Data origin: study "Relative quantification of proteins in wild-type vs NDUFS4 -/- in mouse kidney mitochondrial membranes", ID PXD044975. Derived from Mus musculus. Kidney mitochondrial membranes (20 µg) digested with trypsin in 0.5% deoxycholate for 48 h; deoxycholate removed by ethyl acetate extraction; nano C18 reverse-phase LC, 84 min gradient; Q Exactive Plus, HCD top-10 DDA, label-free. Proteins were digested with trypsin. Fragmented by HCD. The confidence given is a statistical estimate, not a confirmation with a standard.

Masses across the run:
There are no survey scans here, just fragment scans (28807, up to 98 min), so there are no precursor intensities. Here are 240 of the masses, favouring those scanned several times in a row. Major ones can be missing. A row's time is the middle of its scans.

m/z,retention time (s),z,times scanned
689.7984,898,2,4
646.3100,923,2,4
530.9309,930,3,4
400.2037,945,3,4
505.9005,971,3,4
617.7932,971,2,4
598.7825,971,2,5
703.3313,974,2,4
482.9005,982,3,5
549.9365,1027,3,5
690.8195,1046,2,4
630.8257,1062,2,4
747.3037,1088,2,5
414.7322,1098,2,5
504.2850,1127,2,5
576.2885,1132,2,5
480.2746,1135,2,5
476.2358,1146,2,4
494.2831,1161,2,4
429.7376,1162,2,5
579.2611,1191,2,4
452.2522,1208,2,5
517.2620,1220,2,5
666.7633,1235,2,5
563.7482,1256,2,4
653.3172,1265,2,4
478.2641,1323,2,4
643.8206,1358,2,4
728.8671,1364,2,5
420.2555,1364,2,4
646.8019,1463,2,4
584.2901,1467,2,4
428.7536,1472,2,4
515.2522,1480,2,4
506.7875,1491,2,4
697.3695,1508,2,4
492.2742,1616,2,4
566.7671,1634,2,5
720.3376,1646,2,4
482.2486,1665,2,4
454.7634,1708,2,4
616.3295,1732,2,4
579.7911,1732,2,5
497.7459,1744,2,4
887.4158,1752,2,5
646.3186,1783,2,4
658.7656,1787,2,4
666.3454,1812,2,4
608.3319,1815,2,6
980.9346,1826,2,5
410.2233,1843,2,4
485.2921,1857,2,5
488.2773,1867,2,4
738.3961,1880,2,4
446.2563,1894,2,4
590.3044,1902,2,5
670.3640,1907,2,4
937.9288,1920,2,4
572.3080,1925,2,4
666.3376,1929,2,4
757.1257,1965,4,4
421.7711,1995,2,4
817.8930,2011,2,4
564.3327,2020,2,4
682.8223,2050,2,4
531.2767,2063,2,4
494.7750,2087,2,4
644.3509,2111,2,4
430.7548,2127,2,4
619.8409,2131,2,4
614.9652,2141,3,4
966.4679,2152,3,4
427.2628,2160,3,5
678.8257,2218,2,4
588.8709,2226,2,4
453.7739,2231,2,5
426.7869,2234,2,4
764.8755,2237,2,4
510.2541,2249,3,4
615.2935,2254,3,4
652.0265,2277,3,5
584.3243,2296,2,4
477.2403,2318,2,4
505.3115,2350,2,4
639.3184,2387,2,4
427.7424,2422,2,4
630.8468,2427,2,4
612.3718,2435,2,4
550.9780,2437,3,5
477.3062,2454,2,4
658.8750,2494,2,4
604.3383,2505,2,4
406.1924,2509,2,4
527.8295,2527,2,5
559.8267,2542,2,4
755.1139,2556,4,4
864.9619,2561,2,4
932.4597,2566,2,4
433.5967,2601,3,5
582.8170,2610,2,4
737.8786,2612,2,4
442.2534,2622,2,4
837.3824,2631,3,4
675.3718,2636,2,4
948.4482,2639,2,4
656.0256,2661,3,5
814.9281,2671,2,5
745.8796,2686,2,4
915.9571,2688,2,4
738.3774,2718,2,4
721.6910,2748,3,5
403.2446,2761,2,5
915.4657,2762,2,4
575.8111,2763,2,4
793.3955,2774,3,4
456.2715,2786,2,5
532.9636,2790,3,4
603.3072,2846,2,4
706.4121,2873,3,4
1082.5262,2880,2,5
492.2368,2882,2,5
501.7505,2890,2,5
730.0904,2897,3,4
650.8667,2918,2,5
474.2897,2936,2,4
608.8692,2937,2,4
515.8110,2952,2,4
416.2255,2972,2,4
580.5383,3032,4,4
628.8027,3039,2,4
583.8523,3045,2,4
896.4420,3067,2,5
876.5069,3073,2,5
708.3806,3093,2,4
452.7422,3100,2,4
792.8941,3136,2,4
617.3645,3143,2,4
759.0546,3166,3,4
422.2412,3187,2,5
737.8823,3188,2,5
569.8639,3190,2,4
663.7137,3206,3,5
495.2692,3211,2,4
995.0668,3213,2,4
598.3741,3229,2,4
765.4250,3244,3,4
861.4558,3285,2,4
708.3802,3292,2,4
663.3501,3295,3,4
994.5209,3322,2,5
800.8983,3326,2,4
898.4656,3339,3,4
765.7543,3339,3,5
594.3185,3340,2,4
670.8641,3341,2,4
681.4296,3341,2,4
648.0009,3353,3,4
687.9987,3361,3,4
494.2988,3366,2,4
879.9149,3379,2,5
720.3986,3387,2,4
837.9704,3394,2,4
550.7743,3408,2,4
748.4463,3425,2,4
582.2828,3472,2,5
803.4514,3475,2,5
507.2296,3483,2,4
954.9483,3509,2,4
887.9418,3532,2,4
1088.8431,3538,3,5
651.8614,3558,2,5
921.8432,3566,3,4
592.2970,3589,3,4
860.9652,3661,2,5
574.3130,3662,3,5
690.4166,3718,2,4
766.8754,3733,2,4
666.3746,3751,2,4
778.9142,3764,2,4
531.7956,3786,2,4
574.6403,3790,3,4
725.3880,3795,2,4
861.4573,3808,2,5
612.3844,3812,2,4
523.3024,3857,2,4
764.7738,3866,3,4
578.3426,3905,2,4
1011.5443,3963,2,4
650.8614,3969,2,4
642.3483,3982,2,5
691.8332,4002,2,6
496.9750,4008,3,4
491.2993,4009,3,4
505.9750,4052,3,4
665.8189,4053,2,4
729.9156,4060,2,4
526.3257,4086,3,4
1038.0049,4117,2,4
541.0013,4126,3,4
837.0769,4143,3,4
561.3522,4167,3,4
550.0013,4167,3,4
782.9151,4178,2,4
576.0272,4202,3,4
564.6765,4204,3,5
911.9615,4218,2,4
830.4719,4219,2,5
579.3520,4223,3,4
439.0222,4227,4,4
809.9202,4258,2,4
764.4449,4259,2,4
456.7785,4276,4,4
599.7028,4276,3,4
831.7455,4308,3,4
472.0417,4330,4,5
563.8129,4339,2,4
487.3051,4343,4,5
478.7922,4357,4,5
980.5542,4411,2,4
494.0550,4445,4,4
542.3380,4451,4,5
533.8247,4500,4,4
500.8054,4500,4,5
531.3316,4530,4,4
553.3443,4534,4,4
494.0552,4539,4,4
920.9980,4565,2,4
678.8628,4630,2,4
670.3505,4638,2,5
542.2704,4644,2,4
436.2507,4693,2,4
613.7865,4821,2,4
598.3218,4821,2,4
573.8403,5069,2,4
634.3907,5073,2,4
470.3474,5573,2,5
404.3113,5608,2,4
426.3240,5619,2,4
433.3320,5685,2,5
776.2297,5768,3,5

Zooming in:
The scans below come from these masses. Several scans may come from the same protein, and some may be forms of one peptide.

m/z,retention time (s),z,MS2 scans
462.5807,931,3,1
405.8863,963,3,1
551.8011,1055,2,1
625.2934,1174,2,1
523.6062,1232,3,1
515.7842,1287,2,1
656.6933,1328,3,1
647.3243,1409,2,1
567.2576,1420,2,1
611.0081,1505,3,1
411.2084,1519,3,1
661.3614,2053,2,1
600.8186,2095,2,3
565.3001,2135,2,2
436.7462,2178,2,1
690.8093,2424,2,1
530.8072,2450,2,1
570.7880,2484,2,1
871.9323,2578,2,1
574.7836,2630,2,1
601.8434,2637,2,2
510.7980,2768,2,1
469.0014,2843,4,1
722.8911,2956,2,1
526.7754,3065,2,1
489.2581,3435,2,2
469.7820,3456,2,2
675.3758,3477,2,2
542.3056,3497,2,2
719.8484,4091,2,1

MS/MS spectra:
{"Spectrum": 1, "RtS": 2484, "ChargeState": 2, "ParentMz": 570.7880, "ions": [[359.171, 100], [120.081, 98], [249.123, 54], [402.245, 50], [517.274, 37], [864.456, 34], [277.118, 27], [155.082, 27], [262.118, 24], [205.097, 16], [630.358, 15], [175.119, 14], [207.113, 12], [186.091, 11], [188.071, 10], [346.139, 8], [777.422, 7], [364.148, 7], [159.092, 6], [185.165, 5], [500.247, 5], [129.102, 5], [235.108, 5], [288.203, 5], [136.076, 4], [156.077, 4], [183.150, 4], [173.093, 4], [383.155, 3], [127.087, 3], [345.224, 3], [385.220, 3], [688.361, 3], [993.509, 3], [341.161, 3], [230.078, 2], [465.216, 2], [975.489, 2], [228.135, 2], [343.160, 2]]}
Labelled peaks: [(120.081, "Imm-F"), (249.123, "a2"), (864.456, "y7"), (277.118, "b2"), (175.119, "y1"), (288.203, "y2"), (136.076, "Imm-Y"), (993.509, "y8"), (975.489, "y8-H2O")]
First choice: FEEAVNYLR (confidence 90%)
Protein: Acyl-coenzyme A thioesterase 2, mitochondrial (Acot2, Q9QYR9) (or a close relative)

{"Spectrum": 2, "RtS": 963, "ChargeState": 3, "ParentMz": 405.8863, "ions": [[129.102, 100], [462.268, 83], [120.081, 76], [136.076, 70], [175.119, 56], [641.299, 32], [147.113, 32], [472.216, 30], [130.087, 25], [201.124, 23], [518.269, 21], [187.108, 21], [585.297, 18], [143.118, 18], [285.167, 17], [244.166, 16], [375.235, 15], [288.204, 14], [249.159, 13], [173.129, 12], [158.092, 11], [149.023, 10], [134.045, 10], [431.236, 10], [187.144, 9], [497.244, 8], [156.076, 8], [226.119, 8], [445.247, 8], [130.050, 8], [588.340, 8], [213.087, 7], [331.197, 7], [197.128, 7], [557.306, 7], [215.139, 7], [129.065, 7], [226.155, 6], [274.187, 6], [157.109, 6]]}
Labelled peaks: [(462.268, "y4"), (175.119, "y1"), (641.299, "b6"), (285.167, "b2"), (375.235, "y3"), (288.204, "y2"), (158.092, "y1-NH3"), (497.244, "b4"), (157.109, "y1-H2O")]
First choice: RQPDSGISSIR (confidence 99%)
Protein: Dolichyl-diphosphooligosaccharide--protein glycosyltransferase subunit 1 (Rpn1, Q91YQ5)

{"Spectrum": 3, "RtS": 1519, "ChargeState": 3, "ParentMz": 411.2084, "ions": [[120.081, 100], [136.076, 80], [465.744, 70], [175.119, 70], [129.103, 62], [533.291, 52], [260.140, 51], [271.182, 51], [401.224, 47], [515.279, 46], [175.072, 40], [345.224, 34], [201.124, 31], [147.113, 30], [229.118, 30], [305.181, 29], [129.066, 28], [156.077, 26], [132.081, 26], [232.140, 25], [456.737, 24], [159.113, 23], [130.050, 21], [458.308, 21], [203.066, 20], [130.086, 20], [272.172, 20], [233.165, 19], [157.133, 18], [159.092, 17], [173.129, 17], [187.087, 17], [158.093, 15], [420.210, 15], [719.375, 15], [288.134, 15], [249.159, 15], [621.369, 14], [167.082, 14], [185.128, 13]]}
Labelled peaks: [(465.744, "y7 2+"), (175.119, "y1"), (271.182, "y4 2+"), (401.224, "y6 2+"), (515.279, "y8 2+"), (175.072, "a2"), (456.737, "y7-H2O 2+"), (203.066, "b2"), (272.172, "y2"), (158.093, "y1-NH3")]
First choice: DSVEMEIRPR (confidence 99%)
Protein: Dolichyl-diphosphooligosaccharide--protein glycosyltransferase subunit 1 (Rpn1, Q91YQ5)

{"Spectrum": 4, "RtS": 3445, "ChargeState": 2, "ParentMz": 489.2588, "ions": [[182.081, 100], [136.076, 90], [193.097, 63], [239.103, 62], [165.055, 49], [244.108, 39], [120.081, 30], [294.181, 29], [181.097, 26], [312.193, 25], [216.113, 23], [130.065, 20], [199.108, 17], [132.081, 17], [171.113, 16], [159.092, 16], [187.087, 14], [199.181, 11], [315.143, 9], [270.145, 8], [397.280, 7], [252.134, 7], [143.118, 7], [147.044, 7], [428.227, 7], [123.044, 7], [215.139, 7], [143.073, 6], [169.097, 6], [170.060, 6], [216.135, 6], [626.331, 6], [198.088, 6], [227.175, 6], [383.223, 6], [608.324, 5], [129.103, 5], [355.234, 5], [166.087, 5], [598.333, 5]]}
Labelled peaks: [(182.081, "y1"), (136.076, "Imm-Y"), (239.103, "y2"), (244.108, "b2"), (294.181, "internal-PTL-H2O"), (181.097, "internal-PT-H2O"), (312.193, "internal-PTL"), (216.113, "a2"), (199.108, "internal-PT"), (171.113, "internal-IG"), (159.092, "Imm-W"), (199.181, "internal-LI-CO"), (315.143, "b3"), (270.145, "internal-APT"), (252.134, "internal-APT-H2O"), (143.118, "internal-IG-CO"), (215.139, "internal-TL"), (169.097, "internal-AP"), (626.331, "b6"), (227.175, "internal-LI"), (608.324, "b6-H2O"), (598.333, "a6")]
First choice: GWAPTLIGY (confidence 99%)
Protein: Solute carrier family 25 member 3 (Slc25a3, Q8VEM8)

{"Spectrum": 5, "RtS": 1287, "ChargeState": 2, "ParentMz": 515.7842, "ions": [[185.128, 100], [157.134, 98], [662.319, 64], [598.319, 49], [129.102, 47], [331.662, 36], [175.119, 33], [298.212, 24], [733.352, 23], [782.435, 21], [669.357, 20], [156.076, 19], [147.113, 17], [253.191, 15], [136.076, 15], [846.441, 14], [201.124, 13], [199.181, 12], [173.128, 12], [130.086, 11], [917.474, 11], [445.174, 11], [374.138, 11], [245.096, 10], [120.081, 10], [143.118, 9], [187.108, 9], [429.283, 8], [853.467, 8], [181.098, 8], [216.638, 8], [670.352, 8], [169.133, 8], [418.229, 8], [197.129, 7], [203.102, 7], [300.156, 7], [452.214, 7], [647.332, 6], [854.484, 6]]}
Labelled peaks: [(185.128, "b2"), (157.134, "a2"), (662.319, "y6"), (598.319, "y6-CH4SO"), (129.102, "y1-H2O"), (331.662, "y6 2+"), (298.212, "b3"), (733.352, "y7"), (782.435, "y8-CH4SO"), (669.357, "y7-CH4SO"), (147.113, "y1"), (846.441, "y8"), (201.124, "y2-NH3"), (130.086, "y1-NH3"), (917.474, "y9"), (445.174, "internal-APM(+15.99)E"), (374.138, "internal-PM(+15.99)E"), (245.096, "internal-PM(+15.99)"), (418.229, "y4")]
First choice: IALAPM(+15.99)EAAK (confidence 99%)
Protein: Solute carrier family 25 member 3 (Slc25a3, Q8VEM8)

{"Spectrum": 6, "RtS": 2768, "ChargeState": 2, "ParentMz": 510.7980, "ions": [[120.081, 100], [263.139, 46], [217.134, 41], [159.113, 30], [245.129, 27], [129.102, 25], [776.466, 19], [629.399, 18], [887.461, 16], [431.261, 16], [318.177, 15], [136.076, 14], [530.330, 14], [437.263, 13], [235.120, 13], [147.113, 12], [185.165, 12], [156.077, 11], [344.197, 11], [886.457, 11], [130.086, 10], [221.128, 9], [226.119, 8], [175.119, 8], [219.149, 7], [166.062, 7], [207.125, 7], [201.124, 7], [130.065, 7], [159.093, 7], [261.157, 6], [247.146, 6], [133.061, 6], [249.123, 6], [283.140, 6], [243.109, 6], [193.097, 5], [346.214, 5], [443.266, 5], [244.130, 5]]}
Labelled peaks: [(120.081, "Imm-F"), (217.134, "a2"), (245.129, "b2"), (129.102, "y1-H2O"), (776.466, "y7"), (629.399, "y6"), (431.261, "y4"), (318.177, "y3"), (530.330, "y5"), (437.263, "y8 2+"), (147.113, "y1"), (344.197, "internal-PFV"), (130.086, "y1-NH3"), (219.149, "internal-FV-CO"), (261.157, "y2"), (247.146, "internal-FV"), (346.214, "internal-FVV"), (443.266, "internal-PFVV"), (244.130, "y2-NH3")]
First choice: FPFVVLGNK (confidence 99%)
Protein: Ras-related protein Rab-7a (Rab7a, P51150) (or a close relative)

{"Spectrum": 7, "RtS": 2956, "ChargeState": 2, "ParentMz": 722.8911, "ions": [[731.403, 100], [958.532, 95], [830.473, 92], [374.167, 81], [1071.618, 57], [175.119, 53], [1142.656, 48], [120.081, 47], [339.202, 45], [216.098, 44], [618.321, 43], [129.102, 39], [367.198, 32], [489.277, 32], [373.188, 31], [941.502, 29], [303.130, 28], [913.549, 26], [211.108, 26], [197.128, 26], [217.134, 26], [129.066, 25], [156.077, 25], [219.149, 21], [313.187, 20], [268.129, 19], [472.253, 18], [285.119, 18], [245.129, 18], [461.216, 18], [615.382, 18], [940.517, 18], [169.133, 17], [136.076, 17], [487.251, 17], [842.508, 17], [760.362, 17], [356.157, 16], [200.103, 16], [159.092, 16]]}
Labelled peaks: [(731.403, "y6"), (958.532, "y8"), (830.473, "y7"), (374.167, "b4"), (1071.618, "y9"), (175.119, "y1"), (1142.656, "y10"), (216.098, "internal-SQ"), (618.321, "y5"), (489.277, "y4"), (941.502, "y8-NH3"), (303.130, "b3"), (313.187, "internal-QAL"), (472.253, "y4-NH3"), (285.119, "b3-H2O"), (940.517, "y8-H2O"), (487.251, "b5"), (356.157, "b4-H2O"), (200.103, "internal-QA")]
First choice: SSQALQVLENSLR (confidence 99%)
Protein: Glycine N-acyltransferase-like protein Keg1 (Keg1, Q9DCY0)

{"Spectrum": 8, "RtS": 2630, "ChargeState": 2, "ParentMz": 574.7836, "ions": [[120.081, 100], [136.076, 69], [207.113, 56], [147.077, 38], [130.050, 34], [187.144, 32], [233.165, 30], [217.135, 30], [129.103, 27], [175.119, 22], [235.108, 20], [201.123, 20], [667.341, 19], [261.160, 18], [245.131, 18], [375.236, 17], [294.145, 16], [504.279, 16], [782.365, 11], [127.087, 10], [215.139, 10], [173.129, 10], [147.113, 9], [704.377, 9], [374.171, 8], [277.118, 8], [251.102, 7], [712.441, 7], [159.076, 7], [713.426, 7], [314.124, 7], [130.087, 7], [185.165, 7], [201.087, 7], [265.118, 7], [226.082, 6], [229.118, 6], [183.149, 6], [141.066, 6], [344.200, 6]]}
Labelled peaks: [(120.081, "Imm-F"), (147.077, "y1"), (130.050, "y1-NH3"), (294.145, "y2"), (277.118, "y2-NH3"), (201.087, "b2")]
First choice: EAINVEQAFQ (confidence 35%)
Protein: Ras-related protein Rab-7a (Rab7a, P51150), if the peptide is right

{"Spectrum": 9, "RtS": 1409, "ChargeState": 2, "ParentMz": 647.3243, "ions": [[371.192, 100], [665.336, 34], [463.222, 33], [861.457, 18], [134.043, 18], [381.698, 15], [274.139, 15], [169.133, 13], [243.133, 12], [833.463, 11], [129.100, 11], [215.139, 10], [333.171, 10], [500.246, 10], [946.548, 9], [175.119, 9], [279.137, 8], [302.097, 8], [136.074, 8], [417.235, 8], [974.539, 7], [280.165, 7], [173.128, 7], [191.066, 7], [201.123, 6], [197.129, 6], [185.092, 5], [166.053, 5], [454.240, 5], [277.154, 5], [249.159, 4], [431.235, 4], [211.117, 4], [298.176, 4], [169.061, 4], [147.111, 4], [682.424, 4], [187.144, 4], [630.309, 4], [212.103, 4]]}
Labelled peaks: [(665.336, "b6"), (861.457, "b8"), (134.043, "y1"), (381.698, "b7 2+"), (833.463, "a8"), (333.171, "b6 2+"), (946.548, "a9"), (302.097, "y3-H2O"), (974.539, "b9"), (191.066, "y2"), (454.240, "b4"), (431.235, "b8 2+"), (211.117, "b2-NH3")]
First choice: ARPEPNPVIEGD (confidence 99%)
Protein: NADH dehydrogenase [ubiquinone] 1 alpha subcomplex subunit 8 (Ndufa8, Q9DCJ5)

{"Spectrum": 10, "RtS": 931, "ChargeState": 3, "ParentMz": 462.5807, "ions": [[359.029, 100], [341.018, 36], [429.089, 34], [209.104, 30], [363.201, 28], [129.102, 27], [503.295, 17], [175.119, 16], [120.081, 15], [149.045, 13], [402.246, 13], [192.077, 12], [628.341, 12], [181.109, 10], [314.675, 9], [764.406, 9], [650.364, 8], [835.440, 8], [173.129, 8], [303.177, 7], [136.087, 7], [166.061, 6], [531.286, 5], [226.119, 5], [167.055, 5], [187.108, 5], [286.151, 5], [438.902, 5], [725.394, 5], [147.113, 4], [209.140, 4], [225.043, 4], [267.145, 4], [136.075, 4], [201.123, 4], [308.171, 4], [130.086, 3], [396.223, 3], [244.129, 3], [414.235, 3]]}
Labelled peaks: [(209.104, "b2"), (503.295, "y4"), (175.119, "y1"), (120.081, "Imm-F"), (402.246, "y3"), (181.109, "a2"), (764.406, "y6"), (650.364, "y5"), (835.440, "y7"), (303.177, "y2"), (286.151, "y2-NH3"), (438.902, "y11 3+"), (267.145, "b5-H2O 2+"), (308.171, "b3"), (414.235, "internal-VDKA")]
First choice: AHVDKANFTVQR (confidence 99%)
Protein: Glycine N-acyltransferase-like protein Keg1 (Keg1, Q9DCY0)

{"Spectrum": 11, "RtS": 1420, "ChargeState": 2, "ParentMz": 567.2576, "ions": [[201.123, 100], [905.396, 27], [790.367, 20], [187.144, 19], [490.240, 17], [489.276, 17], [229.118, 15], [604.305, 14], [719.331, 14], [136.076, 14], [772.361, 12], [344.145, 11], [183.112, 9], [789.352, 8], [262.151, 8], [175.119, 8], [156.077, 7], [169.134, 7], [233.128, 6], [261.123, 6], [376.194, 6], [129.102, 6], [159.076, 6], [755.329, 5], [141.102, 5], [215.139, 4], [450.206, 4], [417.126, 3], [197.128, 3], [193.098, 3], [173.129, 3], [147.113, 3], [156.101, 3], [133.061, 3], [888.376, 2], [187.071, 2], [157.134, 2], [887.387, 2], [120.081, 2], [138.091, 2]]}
Labelled peaks: [(201.123, "a2"), (905.396, "y8"), (790.367, "y7"), (489.276, "y4"), (229.118, "b2"), (604.305, "y5"), (719.331, "y6"), (772.361, "y7-H2O"), (344.145, "b3"), (262.151, "y2"), (175.119, "y1"), (376.194, "y3"), (159.076, "internal-DA-CO"), (417.126, "internal-DADD"), (888.376, "y8-NH3"), (187.071, "internal-DA"), (887.387, "y8-H2O")]
First choice: DLDADDINSR (confidence 99%)
Protein: Aquaporin-1 (Aqp1, Q02013)

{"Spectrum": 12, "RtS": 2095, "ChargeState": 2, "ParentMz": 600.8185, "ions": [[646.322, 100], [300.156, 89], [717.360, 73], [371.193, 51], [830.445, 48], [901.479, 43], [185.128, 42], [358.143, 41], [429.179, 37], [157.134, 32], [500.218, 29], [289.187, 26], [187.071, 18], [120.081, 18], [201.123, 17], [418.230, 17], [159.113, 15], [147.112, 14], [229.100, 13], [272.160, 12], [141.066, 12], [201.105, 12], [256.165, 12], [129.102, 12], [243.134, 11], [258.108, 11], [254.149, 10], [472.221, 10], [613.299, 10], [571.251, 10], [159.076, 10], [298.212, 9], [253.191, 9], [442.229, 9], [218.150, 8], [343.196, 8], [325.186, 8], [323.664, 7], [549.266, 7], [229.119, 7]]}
Labelled peaks: [(646.322, "y6"), (300.156, "b3"), (717.360, "y7"), (371.193, "b4"), (830.445, "y8"), (901.479, "y9"), (185.128, "internal-IA"), (358.143, "internal-PME"), (429.179, "internal-APME"), (157.134, "internal-IA-CO"), (500.218, "internal-PMEAA"), (289.187, "y3"), (187.071, "b2"), (201.123, "y2-NH3"), (418.230, "y4"), (147.112, "y1"), (229.100, "internal-PM"), (272.160, "a3"), (201.105, "internal-PM-CO"), (256.165, "internal-ALA"), (129.102, "y1-H2O"), (159.076, "a2"), (298.212, "internal-IAL"), (218.150, "y2"), (343.196, "a4"), (323.664, "y6 2+"), (549.266, "y5"), (229.119, "internal-DI")]
First choice: ADIALAPMEAAK (confidence 99%)
Protein: Solute carrier family 25 member 3 (Slc25a3, Q8VEM8)

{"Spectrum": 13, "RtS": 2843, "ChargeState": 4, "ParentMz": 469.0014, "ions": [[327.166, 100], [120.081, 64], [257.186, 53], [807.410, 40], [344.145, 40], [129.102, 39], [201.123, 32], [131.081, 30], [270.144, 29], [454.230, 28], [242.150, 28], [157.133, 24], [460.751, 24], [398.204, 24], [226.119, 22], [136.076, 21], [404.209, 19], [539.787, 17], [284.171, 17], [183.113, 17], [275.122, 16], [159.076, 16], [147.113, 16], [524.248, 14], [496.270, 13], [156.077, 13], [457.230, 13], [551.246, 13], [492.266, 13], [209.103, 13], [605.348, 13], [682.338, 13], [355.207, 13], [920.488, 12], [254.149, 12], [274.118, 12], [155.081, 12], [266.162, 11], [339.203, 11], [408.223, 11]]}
Labelled peaks: [(807.410, "y7"), (344.145, "b3"), (129.102, "y1-H2O"), (201.123, "a2"), (242.150, "internal-GAL"), (460.751, "y8 2+"), (226.119, "internal-PGA"), (404.209, "y7 2+"), (539.787, "y10 2+"), (284.171, "y2"), (147.113, "y1"), (496.270, "y9 2+"), (457.230, "b4"), (492.266, "y4"), (605.348, "y5"), (682.338, "b7"), (355.207, "y3"), (920.488, "y8"), (266.162, "y2-H2O"), (339.203, "internal-LPGA")]
First choice: LDDLPGALSALSDLHAHK (confidence 99%)
Protein: Hemoglobin subunit alpha (Hba, P01942) (or a close relative)

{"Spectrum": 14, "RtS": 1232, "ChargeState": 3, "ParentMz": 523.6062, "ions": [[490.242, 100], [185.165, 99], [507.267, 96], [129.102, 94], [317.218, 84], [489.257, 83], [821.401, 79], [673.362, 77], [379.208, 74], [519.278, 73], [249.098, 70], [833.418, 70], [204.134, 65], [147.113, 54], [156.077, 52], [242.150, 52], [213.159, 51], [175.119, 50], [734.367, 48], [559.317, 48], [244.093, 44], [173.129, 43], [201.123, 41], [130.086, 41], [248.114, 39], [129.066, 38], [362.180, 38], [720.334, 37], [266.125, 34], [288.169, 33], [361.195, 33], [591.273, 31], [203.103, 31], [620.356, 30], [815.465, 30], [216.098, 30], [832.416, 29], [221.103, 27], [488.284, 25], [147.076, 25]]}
Labelled peaks: [(490.242, "b4-NH3"), (507.267, "b4"), (129.102, "y1-H2O"), (317.218, "y3"), (489.257, "b4-H2O"), (821.401, "y8"), (379.208, "b3"), (519.278, "y5"), (249.098, "b2-NH3"), (204.134, "y2"), (147.113, "y1"), (242.150, "internal-LQ"), (734.367, "y7"), (130.086, "y1-NH3"), (248.114, "b2-H2O"), (362.180, "b3-NH3"), (266.125, "b2"), (361.195, "b3-H2O"), (620.356, "b5"), (216.098, "internal-QS")]
First choice: QHLQIQSSQSDLGK (confidence 99%)
Protein: Glycine N-acyltransferase-like protein Keg1 (Keg1, Q9DCY0)

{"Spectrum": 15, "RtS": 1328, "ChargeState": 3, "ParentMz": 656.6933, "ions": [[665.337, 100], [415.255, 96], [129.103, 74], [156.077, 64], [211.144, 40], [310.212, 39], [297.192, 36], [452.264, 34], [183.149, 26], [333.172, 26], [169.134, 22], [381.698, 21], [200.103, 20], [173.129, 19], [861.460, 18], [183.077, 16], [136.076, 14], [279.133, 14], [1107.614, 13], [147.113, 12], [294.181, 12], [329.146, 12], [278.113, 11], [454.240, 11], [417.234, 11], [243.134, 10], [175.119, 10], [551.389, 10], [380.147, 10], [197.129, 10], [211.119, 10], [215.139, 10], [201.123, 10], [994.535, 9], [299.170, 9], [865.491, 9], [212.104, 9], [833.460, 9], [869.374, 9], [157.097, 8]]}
Relative to scan 9, this peptide measures about 674.42 Da heavier. Recurring here: that scan's b4, b6, b6 2+, b7 2+ and b8. Shifted by that mass: that scan's y2 to 865.491 (y8 here).
Labelled peaks: [(665.337, "b6"), (156.077, "y1"), (310.212, "internal-PVI"), (297.192, "internal-KPA"), (452.264, "y4"), (333.172, "b6 2+"), (381.698, "b7 2+"), (861.460, "b8"), (1107.614, "y10"), (454.240, "b4"), (211.119, "b2-NH3"), (994.535, "y9"), (865.491, "y8"), (833.460, "a8")]
First choice: ARPEPNPVIEGDLKPAKH (confidence 90%)
Protein: NADH dehydrogenase [ubiquinone] 1 alpha subcomplex subunit 8 (Ndufa8, Q9DCJ5)

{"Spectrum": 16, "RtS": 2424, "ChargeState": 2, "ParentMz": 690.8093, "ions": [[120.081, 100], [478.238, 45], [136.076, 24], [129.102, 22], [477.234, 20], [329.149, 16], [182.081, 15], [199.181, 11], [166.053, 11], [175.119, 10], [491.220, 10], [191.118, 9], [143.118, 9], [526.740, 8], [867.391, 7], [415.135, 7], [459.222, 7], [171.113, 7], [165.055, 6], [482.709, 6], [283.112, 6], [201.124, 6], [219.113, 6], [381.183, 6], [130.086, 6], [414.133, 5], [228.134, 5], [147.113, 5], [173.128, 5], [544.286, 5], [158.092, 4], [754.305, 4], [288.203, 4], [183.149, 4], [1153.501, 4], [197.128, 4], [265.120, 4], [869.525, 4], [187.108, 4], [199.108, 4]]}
Labelled peaks: [(120.081, "Imm-F"), (136.076, "Imm-Y"), (329.149, "y2"), (182.081, "y1"), (491.220, "b8 2+"), (191.118, "internal-AF-CO"), (143.118, "internal-GL-CO"), (526.740, "b9 2+"), (867.391, "b7"), (171.113, "internal-GL"), (482.709, "b8-NH3 2+"), (283.112, "a2"), (219.113, "internal-AF"), (228.134, "internal-LN"), (754.305, "b6")]
First choice: M(+15.99)YKEEGLNAFY (confidence 99%)
Protein: Solute carrier family 25 member 3 (Slc25a3, Q8VEM8)

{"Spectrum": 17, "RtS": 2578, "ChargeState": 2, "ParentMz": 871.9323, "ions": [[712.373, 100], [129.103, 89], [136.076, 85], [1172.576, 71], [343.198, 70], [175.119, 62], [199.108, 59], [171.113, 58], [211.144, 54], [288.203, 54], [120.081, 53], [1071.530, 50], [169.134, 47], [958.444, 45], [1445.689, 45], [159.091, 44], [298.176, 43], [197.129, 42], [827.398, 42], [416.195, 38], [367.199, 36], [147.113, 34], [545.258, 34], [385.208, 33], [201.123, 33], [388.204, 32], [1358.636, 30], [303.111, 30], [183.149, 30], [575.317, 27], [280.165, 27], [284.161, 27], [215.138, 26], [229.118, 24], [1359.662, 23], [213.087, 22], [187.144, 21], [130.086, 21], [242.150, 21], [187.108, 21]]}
Labelled peaks: [(712.373, "y6"), (1172.576, "y10"), (175.119, "y1"), (199.108, "b2"), (171.113, "a2"), (288.203, "y2"), (1071.530, "y9"), (169.134, "internal-PV-CO"), (958.444, "y8"), (1445.689, "y12"), (159.091, "Imm-W"), (298.176, "b3"), (197.129, "internal-PV"), (827.398, "y7"), (367.199, "b4-H2O"), (385.208, "b4"), (1358.636, "y11"), (575.317, "y5"), (280.165, "b3-H2O"), (284.161, "internal-PVS"), (215.138, "internal-TL"), (187.144, "internal-TL-CO"), (187.108, "internal-VS")]
First choice: TPVSWTLMDHTGELR (confidence 99%)
Protein: Glycine N-acyltransferase-like protein Keg1 (Keg1, Q9DCY0)

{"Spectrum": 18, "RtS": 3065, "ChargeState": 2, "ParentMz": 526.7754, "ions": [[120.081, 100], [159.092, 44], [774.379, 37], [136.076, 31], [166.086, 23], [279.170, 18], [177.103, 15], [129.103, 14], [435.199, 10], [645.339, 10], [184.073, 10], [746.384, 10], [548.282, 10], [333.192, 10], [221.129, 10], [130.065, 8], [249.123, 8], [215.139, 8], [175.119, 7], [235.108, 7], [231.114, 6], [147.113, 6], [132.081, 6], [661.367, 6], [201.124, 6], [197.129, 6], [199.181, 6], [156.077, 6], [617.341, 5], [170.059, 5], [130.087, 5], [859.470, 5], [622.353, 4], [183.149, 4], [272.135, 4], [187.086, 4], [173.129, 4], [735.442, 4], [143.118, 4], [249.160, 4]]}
Labelled peaks: [(120.081, "Imm-F"), (159.092, "Imm-W"), (177.103, "a2"), (129.103, "y1-H2O"), (548.282, "y4"), (333.192, "y2"), (147.113, "y1"), (661.367, "y5"), (201.124, "internal-LS"), (130.087, "y1-NH3"), (187.086, "b2-H2O"), (173.129, "internal-LS-CO")]
First choice: GFWLSQWK at M+1 (confidence 35%) / QQQFLEIF (confidence 25%)
The evidence is split between these peptides.
Protein: Enoyl-[acyl-carrier-protein] reductase, mitochondrial (Mecr, Q9DCS3), if the peptide is right

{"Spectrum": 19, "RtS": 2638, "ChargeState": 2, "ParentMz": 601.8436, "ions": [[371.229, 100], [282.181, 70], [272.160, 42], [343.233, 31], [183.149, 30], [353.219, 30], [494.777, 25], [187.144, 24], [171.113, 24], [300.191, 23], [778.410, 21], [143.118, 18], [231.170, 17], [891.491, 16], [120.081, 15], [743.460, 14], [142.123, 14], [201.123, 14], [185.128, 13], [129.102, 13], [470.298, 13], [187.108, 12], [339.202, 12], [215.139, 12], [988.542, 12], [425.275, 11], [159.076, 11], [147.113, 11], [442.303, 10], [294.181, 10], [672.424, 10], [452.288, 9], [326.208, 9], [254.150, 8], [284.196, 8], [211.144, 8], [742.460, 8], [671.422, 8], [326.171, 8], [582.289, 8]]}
Labelled peaks: [(494.777, "y8 2+"), (187.144, "a2"), (778.410, "y6"), (891.491, "y7"), (120.081, "Imm-F"), (129.102, "y1-H2O"), (215.139, "b2"), (988.542, "y8"), (425.275, "b4"), (147.113, "y1"), (294.181, "y2"), (284.196, "a3"), (326.171, "internal-PLD"), (582.289, "internal-PLDQQ")]
First choice: LTPLDQQLFK (confidence 99%)
Protein: Glycine N-acyltransferase-like protein Keg1 (Keg1, Q9DCY0)

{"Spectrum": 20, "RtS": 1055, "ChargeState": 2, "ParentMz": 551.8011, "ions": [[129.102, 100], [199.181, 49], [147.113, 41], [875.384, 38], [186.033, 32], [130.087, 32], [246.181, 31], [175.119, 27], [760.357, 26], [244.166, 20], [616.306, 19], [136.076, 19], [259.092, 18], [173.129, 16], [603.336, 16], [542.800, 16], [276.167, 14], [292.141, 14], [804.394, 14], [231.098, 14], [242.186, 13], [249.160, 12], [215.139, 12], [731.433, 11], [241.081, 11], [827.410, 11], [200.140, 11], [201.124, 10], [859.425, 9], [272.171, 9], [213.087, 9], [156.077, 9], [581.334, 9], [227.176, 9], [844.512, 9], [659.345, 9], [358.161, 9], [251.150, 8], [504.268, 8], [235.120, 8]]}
Labelled peaks: [(129.102, "y1-H2O"), (147.113, "y1"), (130.087, "y1-NH3"), (246.181, "y2"), (259.092, "b2"), (603.336, "y5"), (542.800, "precursor-H2O 2+"), (231.098, "a2"), (731.433, "y6"), (241.081, "b2-H2O"), (581.334, "b5-H2O"), (844.512, "y7"), (358.161, "internal-VEE"), (504.268, "y4")]
First choice: EELKVEEVK (confidence 99%)
Protein: NADH dehydrogenase [ubiquinone] 1 alpha subcomplex subunit 8 (Ndufa8, Q9DCJ5)

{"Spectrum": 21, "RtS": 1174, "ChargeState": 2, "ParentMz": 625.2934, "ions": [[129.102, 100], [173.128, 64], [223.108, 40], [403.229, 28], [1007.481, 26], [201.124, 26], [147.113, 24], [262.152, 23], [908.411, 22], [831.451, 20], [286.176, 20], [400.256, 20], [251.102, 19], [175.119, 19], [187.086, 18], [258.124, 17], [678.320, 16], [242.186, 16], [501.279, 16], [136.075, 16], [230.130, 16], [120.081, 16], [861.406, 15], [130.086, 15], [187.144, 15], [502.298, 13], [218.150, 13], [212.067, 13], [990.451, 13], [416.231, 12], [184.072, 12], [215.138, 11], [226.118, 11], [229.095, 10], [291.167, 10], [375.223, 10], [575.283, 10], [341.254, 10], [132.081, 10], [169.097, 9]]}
Labelled peaks: [(129.102, "y1-H2O"), (403.229, "y4"), (201.124, "y2-NH3"), (147.113, "y1"), (120.081, "Imm-F"), (130.086, "y1-NH3"), (502.298, "y5"), (218.150, "y2"), (212.067, "b2-NH3"), (229.095, "b2")]
First choice: NNEDFQVGQAK (confidence 99%)
Protein: Transketolase (Tkt, P40142)

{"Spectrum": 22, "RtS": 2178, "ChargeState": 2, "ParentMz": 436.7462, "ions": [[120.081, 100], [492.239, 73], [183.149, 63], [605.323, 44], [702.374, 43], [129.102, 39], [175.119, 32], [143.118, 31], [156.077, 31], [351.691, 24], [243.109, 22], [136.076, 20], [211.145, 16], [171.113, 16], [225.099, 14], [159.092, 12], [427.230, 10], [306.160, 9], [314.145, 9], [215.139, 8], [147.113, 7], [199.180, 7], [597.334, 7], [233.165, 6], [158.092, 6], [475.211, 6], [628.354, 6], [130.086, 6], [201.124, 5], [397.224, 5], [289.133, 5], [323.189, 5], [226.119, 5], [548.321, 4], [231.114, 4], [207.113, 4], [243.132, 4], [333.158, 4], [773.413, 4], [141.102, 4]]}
Labelled peaks: [(492.239, "y3"), (183.149, "internal-PL-CO"), (605.323, "y4"), (702.374, "y5"), (175.119, "y1"), (143.118, "a2"), (351.691, "y5 2+"), (211.145, "internal-PL"), (171.113, "b2"), (159.092, "Imm-W"), (306.160, "y2"), (158.092, "y1-NH3"), (475.211, "y3-NH3"), (397.224, "internal-PLW"), (289.133, "y2-NH3"), (773.413, "y6")]
First choice: VAPLWMR (confidence 99%)
Protein: Solute carrier family 25 member 3 (Slc25a3, Q8VEM8)

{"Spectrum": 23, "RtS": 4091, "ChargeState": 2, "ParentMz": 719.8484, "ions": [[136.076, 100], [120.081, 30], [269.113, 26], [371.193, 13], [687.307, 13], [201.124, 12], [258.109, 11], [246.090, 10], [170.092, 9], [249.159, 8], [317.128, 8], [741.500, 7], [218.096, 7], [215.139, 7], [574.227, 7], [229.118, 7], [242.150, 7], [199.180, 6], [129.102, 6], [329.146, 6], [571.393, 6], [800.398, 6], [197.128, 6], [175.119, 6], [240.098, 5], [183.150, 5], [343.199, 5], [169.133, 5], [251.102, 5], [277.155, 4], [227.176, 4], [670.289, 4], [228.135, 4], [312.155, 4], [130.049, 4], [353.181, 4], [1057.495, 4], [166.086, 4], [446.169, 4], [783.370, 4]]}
Labelled peaks: [(136.076, "Imm-Y"), (269.113, "y2"), (371.193, "internal-EQI"), (687.307, "b6"), (258.109, "internal-EQ"), (246.090, "b2"), (249.159, "internal-IY-CO"), (317.128, "b3"), (218.096, "a2"), (574.227, "b5"), (242.150, "internal-QI"), (199.180, "internal-II-CO"), (329.146, "internal-AEQ"), (800.398, "b7"), (240.098, "internal-EQ-H2O"), (251.102, "y2-H2O"), (277.155, "internal-IY"), (227.176, "internal-II"), (670.289, "b6-NH3"), (353.181, "internal-EQI-H2O"), (1057.495, "b9"), (446.169, "b4"), (783.370, "b7-NH3")]
First choice: NMAEQIIQEIYS (confidence 99%)
Protein: Transketolase (Tkt, P40142)

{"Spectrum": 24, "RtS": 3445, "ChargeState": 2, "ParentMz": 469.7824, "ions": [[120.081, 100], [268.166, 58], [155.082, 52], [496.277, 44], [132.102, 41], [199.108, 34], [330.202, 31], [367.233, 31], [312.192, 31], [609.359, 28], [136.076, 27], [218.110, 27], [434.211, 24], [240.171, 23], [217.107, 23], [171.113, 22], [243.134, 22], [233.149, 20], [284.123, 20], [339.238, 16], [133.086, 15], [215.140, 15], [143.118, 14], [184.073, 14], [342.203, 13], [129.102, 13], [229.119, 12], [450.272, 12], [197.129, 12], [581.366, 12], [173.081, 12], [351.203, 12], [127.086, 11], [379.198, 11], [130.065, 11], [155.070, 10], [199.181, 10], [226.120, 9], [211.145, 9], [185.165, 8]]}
Labelled peaks: [(268.166, "b3"), (155.082, "b2"), (496.277, "b5"), (132.102, "y1"), (199.108, "internal-PT"), (330.202, "y3"), (367.233, "b4"), (312.192, "y3-H2O"), (609.359, "b6"), (240.171, "a3"), (171.113, "internal-GI"), (243.134, "internal-EL"), (233.149, "y2"), (339.238, "a4"), (215.140, "y2-H2O"), (143.118, "internal-GI-CO"), (342.203, "internal-IVE"), (229.119, "internal-VE"), (581.366, "a6"), (127.086, "a2"), (211.145, "internal-LP")]
First choice: PGIVELPTL (confidence 99%)
Protein: NADH dehydrogenase [ubiquinone] 1 alpha subcomplex subunit 8 (Ndufa8, Q9DCJ5)

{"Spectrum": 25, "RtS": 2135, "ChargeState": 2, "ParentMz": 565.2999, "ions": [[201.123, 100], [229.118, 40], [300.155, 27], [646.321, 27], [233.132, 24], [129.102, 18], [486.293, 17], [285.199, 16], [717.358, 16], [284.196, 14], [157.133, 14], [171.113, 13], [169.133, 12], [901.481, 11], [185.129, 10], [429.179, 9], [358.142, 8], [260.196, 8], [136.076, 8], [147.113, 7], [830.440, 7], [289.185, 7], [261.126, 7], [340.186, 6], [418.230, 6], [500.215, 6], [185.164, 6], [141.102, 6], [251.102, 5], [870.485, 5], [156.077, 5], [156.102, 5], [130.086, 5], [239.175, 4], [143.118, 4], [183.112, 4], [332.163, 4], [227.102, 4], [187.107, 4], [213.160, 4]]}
Relative to scan 12, the neutral mass is about 71.04 Da lighter. The peaks in common include scan 12's y1, y3, y4, y6, y7, y8 and y9. Moved by the same mass: that scan's b3 to 229.118 (b2 here), b4 to 300.155 (b3 here).
Labelled peaks: [(201.123, "a2"), (229.118, "b2"), (300.155, "b3"), (646.321, "y6"), (129.102, "y1-H2O"), (717.358, "y7"), (157.133, "internal-IA-CO"), (901.481, "y9"), (185.129, "internal-IA"), (429.179, "internal-APME"), (358.142, "internal-PME"), (147.113, "y1"), (830.440, "y8"), (289.185, "y3"), (418.230, "y4"), (500.215, "internal-PMEAA"), (130.086, "y1-NH3")]
First choice: DIALAPMEAAK (confidence 99%)
Protein: Solute carrier family 25 member 3 (Slc25a3, Q8VEM8)

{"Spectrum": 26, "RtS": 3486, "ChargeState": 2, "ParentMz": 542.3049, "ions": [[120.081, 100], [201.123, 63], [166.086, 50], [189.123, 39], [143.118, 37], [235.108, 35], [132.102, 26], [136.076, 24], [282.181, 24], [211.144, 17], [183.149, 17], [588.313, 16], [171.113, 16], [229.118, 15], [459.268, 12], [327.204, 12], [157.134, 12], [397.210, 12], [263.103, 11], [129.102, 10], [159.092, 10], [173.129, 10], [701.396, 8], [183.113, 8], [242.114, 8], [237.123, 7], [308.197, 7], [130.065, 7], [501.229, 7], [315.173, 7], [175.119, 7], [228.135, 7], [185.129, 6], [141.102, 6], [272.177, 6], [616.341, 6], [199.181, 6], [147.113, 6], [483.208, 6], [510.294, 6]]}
Labelled peaks: [(201.123, "a2"), (189.123, "y2"), (132.102, "y1"), (282.181, "internal-APL"), (171.113, "y2-H2O"), (229.118, "b2"), (501.229, "b6"), (228.135, "internal-LGG")]
First choice: DLGGSAPLAIGL (confidence 75%)
Protein: Aquaporin-1 (Aqp1, Q02013), if the peptide is right

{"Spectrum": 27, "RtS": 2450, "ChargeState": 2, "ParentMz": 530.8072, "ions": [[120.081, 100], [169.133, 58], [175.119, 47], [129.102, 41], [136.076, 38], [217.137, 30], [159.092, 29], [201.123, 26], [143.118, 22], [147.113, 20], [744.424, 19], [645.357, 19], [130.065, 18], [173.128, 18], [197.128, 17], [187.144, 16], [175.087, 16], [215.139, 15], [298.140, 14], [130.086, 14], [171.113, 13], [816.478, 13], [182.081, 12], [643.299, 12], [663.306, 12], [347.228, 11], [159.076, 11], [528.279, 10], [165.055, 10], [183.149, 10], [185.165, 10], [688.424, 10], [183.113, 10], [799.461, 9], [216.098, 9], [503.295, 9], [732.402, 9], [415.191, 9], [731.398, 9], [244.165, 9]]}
Labelled peaks: [(129.102, "y1-H2O"), (217.137, "a2"), (147.113, "y1"), (130.086, "y1-NH3"), (816.478, "y7"), (347.228, "y3"), (688.424, "y6"), (799.461, "y7-NH3")]
First choice: LMQLDITVK (confidence 85%)
Protein: NADH dehydrogenase [ubiquinone] 1 alpha subcomplex subunit 6 (Ndufa6, Q9CQZ5)

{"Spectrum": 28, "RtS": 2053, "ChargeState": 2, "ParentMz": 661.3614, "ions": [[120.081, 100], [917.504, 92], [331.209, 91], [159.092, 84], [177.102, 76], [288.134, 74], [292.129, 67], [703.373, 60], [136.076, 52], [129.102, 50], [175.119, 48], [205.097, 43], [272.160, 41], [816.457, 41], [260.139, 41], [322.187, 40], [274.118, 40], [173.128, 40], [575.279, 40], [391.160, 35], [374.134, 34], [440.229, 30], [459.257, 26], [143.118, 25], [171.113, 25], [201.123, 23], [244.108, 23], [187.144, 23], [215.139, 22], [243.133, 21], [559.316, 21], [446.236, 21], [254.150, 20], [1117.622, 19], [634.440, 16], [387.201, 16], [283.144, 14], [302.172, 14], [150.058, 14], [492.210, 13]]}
Labelled peaks: [(120.081, "Imm-F"), (917.504, "y8"), (331.209, "y3"), (177.102, "a2"), (292.129, "b3"), (703.373, "y6"), (175.119, "y1"), (205.097, "b2"), (816.457, "y7"), (274.118, "b3-H2O"), (173.128, "internal-SI-CO"), (575.279, "y5"), (459.257, "y8 2+"), (201.123, "internal-SI"), (187.144, "internal-IT-CO"), (215.139, "internal-IT"), (559.316, "y10 2+"), (446.236, "y4"), (1117.622, "y10"), (387.201, "b4-H2O"), (302.172, "internal-SIT")]
First choice: GFSITLKEDGVR (confidence 99%)
Protein: Solute carrier family 25 member 3 (Slc25a3, Q8VEM8)

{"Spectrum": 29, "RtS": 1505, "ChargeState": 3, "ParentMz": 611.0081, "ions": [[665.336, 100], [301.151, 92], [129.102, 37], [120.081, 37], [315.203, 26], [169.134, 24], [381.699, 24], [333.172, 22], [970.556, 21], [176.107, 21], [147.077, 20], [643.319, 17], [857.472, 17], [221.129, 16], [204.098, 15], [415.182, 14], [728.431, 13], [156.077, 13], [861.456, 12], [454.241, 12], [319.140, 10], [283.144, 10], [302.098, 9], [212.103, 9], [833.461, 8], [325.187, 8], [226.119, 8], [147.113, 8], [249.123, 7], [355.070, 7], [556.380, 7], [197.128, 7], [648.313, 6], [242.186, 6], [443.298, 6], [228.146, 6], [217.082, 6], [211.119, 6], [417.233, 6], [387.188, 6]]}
Against scan 15, this peptide measures about 137.06 Da lighter. The peaks in common include scan 15's b4, b6, b6 2+, b7 2+ and b8. Shifted by that mass: that scan's y4 to 315.203 (y3 here), y8 to 728.431 (y7 here), y9 to 857.472 (y8 here), y10 to 970.556 (y9 here).
Labelled peaks: [(665.336, "b6"), (129.102, "y1-H2O"), (315.203, "y3"), (169.134, "internal-PV-CO"), (381.699, "b7 2+"), (333.172, "b6 2+"), (970.556, "y9"), (857.472, "y8"), (415.182, "internal-IEGD"), (728.431, "y7"), (861.456, "b8"), (454.241, "b4"), (302.098, "internal-EGD"), (212.103, "internal-PN"), (833.461, "a8"), (147.113, "y1"), (556.380, "y5"), (197.128, "internal-PV"), (648.313, "b6-NH3"), (242.186, "internal-LK"), (443.298, "y4"), (228.146, "b2"), (211.119, "b2-NH3")]
First choice: ARPEPNPVIEGDLKPAK (confidence 99%)
Protein: NADH dehydrogenase [ubiquinone] 1 alpha subcomplex subunit 8 (Ndufa8, Q9DCJ5)

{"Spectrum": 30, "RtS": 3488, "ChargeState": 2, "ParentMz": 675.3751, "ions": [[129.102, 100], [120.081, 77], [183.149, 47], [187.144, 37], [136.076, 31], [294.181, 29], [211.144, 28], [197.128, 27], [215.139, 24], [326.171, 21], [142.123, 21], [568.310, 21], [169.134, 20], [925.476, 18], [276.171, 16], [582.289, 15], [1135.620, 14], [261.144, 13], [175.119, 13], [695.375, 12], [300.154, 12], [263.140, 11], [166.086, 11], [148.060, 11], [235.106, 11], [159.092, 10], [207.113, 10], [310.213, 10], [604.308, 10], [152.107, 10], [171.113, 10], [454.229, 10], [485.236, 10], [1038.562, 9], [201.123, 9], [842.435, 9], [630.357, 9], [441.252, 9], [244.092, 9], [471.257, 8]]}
Relative to scan 19, the neutral mass is about 147.06 Da heavier. Shared peaks include that scan's b2. Moved by the same mass: that scan's y1 to 294.181 (y2 here), y2 to 441.252 (y3 here), y6 to 925.476 (y7 here), y7 to 1038.562 (y8 here), y8 to 1135.620 (y9 here).
Labelled peaks: [(120.081, "Imm-F"), (187.144, "a2"), (294.181, "y2"), (197.128, "b2-H2O"), (215.139, "b2"), (326.171, "internal-PLD"), (568.310, "y9 2+"), (925.476, "y7"), (276.171, "y2-H2O"), (582.289, "internal-PLDQQ"), (1135.620, "y9"), (695.375, "internal-PLDQQL"), (166.086, "y1"), (454.229, "internal-PLDQ"), (485.236, "internal-LDQQ"), (1038.562, "y8"), (441.252, "y3")]
First choice: LTPLDQQLFKF (confidence 99%)
Protein: Glycine N-acyltransferase-like protein Keg1 (Keg1, Q9DCY0)

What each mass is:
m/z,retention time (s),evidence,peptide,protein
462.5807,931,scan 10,AHVDKANFTVQR,Keg1
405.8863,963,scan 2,RQPDSGISSIR,Rpn1
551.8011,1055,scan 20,EELKVEEVK,Ndufa8
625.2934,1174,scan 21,NNEDFQVGQAK,Tkt
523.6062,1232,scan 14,QHLQIQSSQSDLGK,Keg1
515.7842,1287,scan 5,IALAPM(+15.99)EAAK,Slc25a3
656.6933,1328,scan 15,ARPEPNPVIEGDLKPAKH,Ndufa8
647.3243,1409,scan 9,ARPEPNPVIEGD,Ndufa8
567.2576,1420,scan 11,DLDADDINSR,Aqp1
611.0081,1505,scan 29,ARPEPNPVIEGDLKPAK,Ndufa8
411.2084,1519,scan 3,DSVEMEIRPR,Rpn1
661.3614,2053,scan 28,GFSITLKEDGVR,Slc25a3
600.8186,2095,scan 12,ADIALAPMEAAK,Slc25a3
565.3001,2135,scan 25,DIALAPMEAAK,Slc25a3
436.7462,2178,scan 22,VAPLWMR,Slc25a3
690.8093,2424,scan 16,M(+15.99)YKEEGLNAFY,Slc25a3
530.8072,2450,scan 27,LMQLDITVK,Ndufa6
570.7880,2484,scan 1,FEEAVNYLR,Acot2 (or a close relative)
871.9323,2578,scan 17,TPVSWTLMDHTGELR,Keg1
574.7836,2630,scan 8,EAINVEQAFQ (only a guess),"Rab7a, if the peptide is right"
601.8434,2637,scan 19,LTPLDQQLFK,Keg1
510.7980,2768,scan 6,FPFVVLGNK,Rab7a (or a close relative)
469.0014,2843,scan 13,LDDLPGALSALSDLHAHK,Hba (or a close relative)
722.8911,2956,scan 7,SSQALQVLENSLR,Keg1
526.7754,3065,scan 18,GFWLSQWK at M+1 (only a guess),"Mecr, if the peptide is right"
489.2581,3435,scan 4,GWAPTLIGY,Slc25a3
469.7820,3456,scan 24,PGIVELPTL,Ndufa8
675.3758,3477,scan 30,LTPLDQQLFKF,Keg1
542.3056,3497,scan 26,DLGGSAPLAIGL (uncertain),"Aqp1, if the peptide is right"
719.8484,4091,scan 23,NMAEQIIQEIYS,Tkt

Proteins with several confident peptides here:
- Scans 2 and 3: 2 peptides of Dolichyl-diphosphooligosaccharide--protein glycosyltransferase subunit 1 (Rpn1, Q91YQ5). These scans cover residues 269-279 and 311-320 of its 608 residues.
- Scans 4, 5, 12, 16, 22, 25 and 28: 7 peptides of Solute carrier family 25 member 3 (Slc25a3, Q8VEM8). These scans cover residues 101-112, 117-125, 171-182, 202-212 and 215-221 of its 357 residues.
- Scans 7, 10, 14, 17, 19 and 30: 6 peptides of Glycine N-acyltransferase-like protein Keg1 (Keg1, Q9DCY0). These scans cover residues 6-18, 99-112, 159-169, 214-228 and 262-273 of its 295 residues.
- Scans 9, 15, 20, 24 and 29: 5 peptides of NADH dehydrogenase [ubiquinone] 1 alpha subcomplex subunit 8 (Ndufa8, Q9DCJ5). These scans cover residues 2-19 and 146-163 of its 172 residues.
- Scans 21 and 23: 2 peptides of Transketolase (Tkt, P40142). These scans cover residues 265-276 and 483-493 of its 623 residues.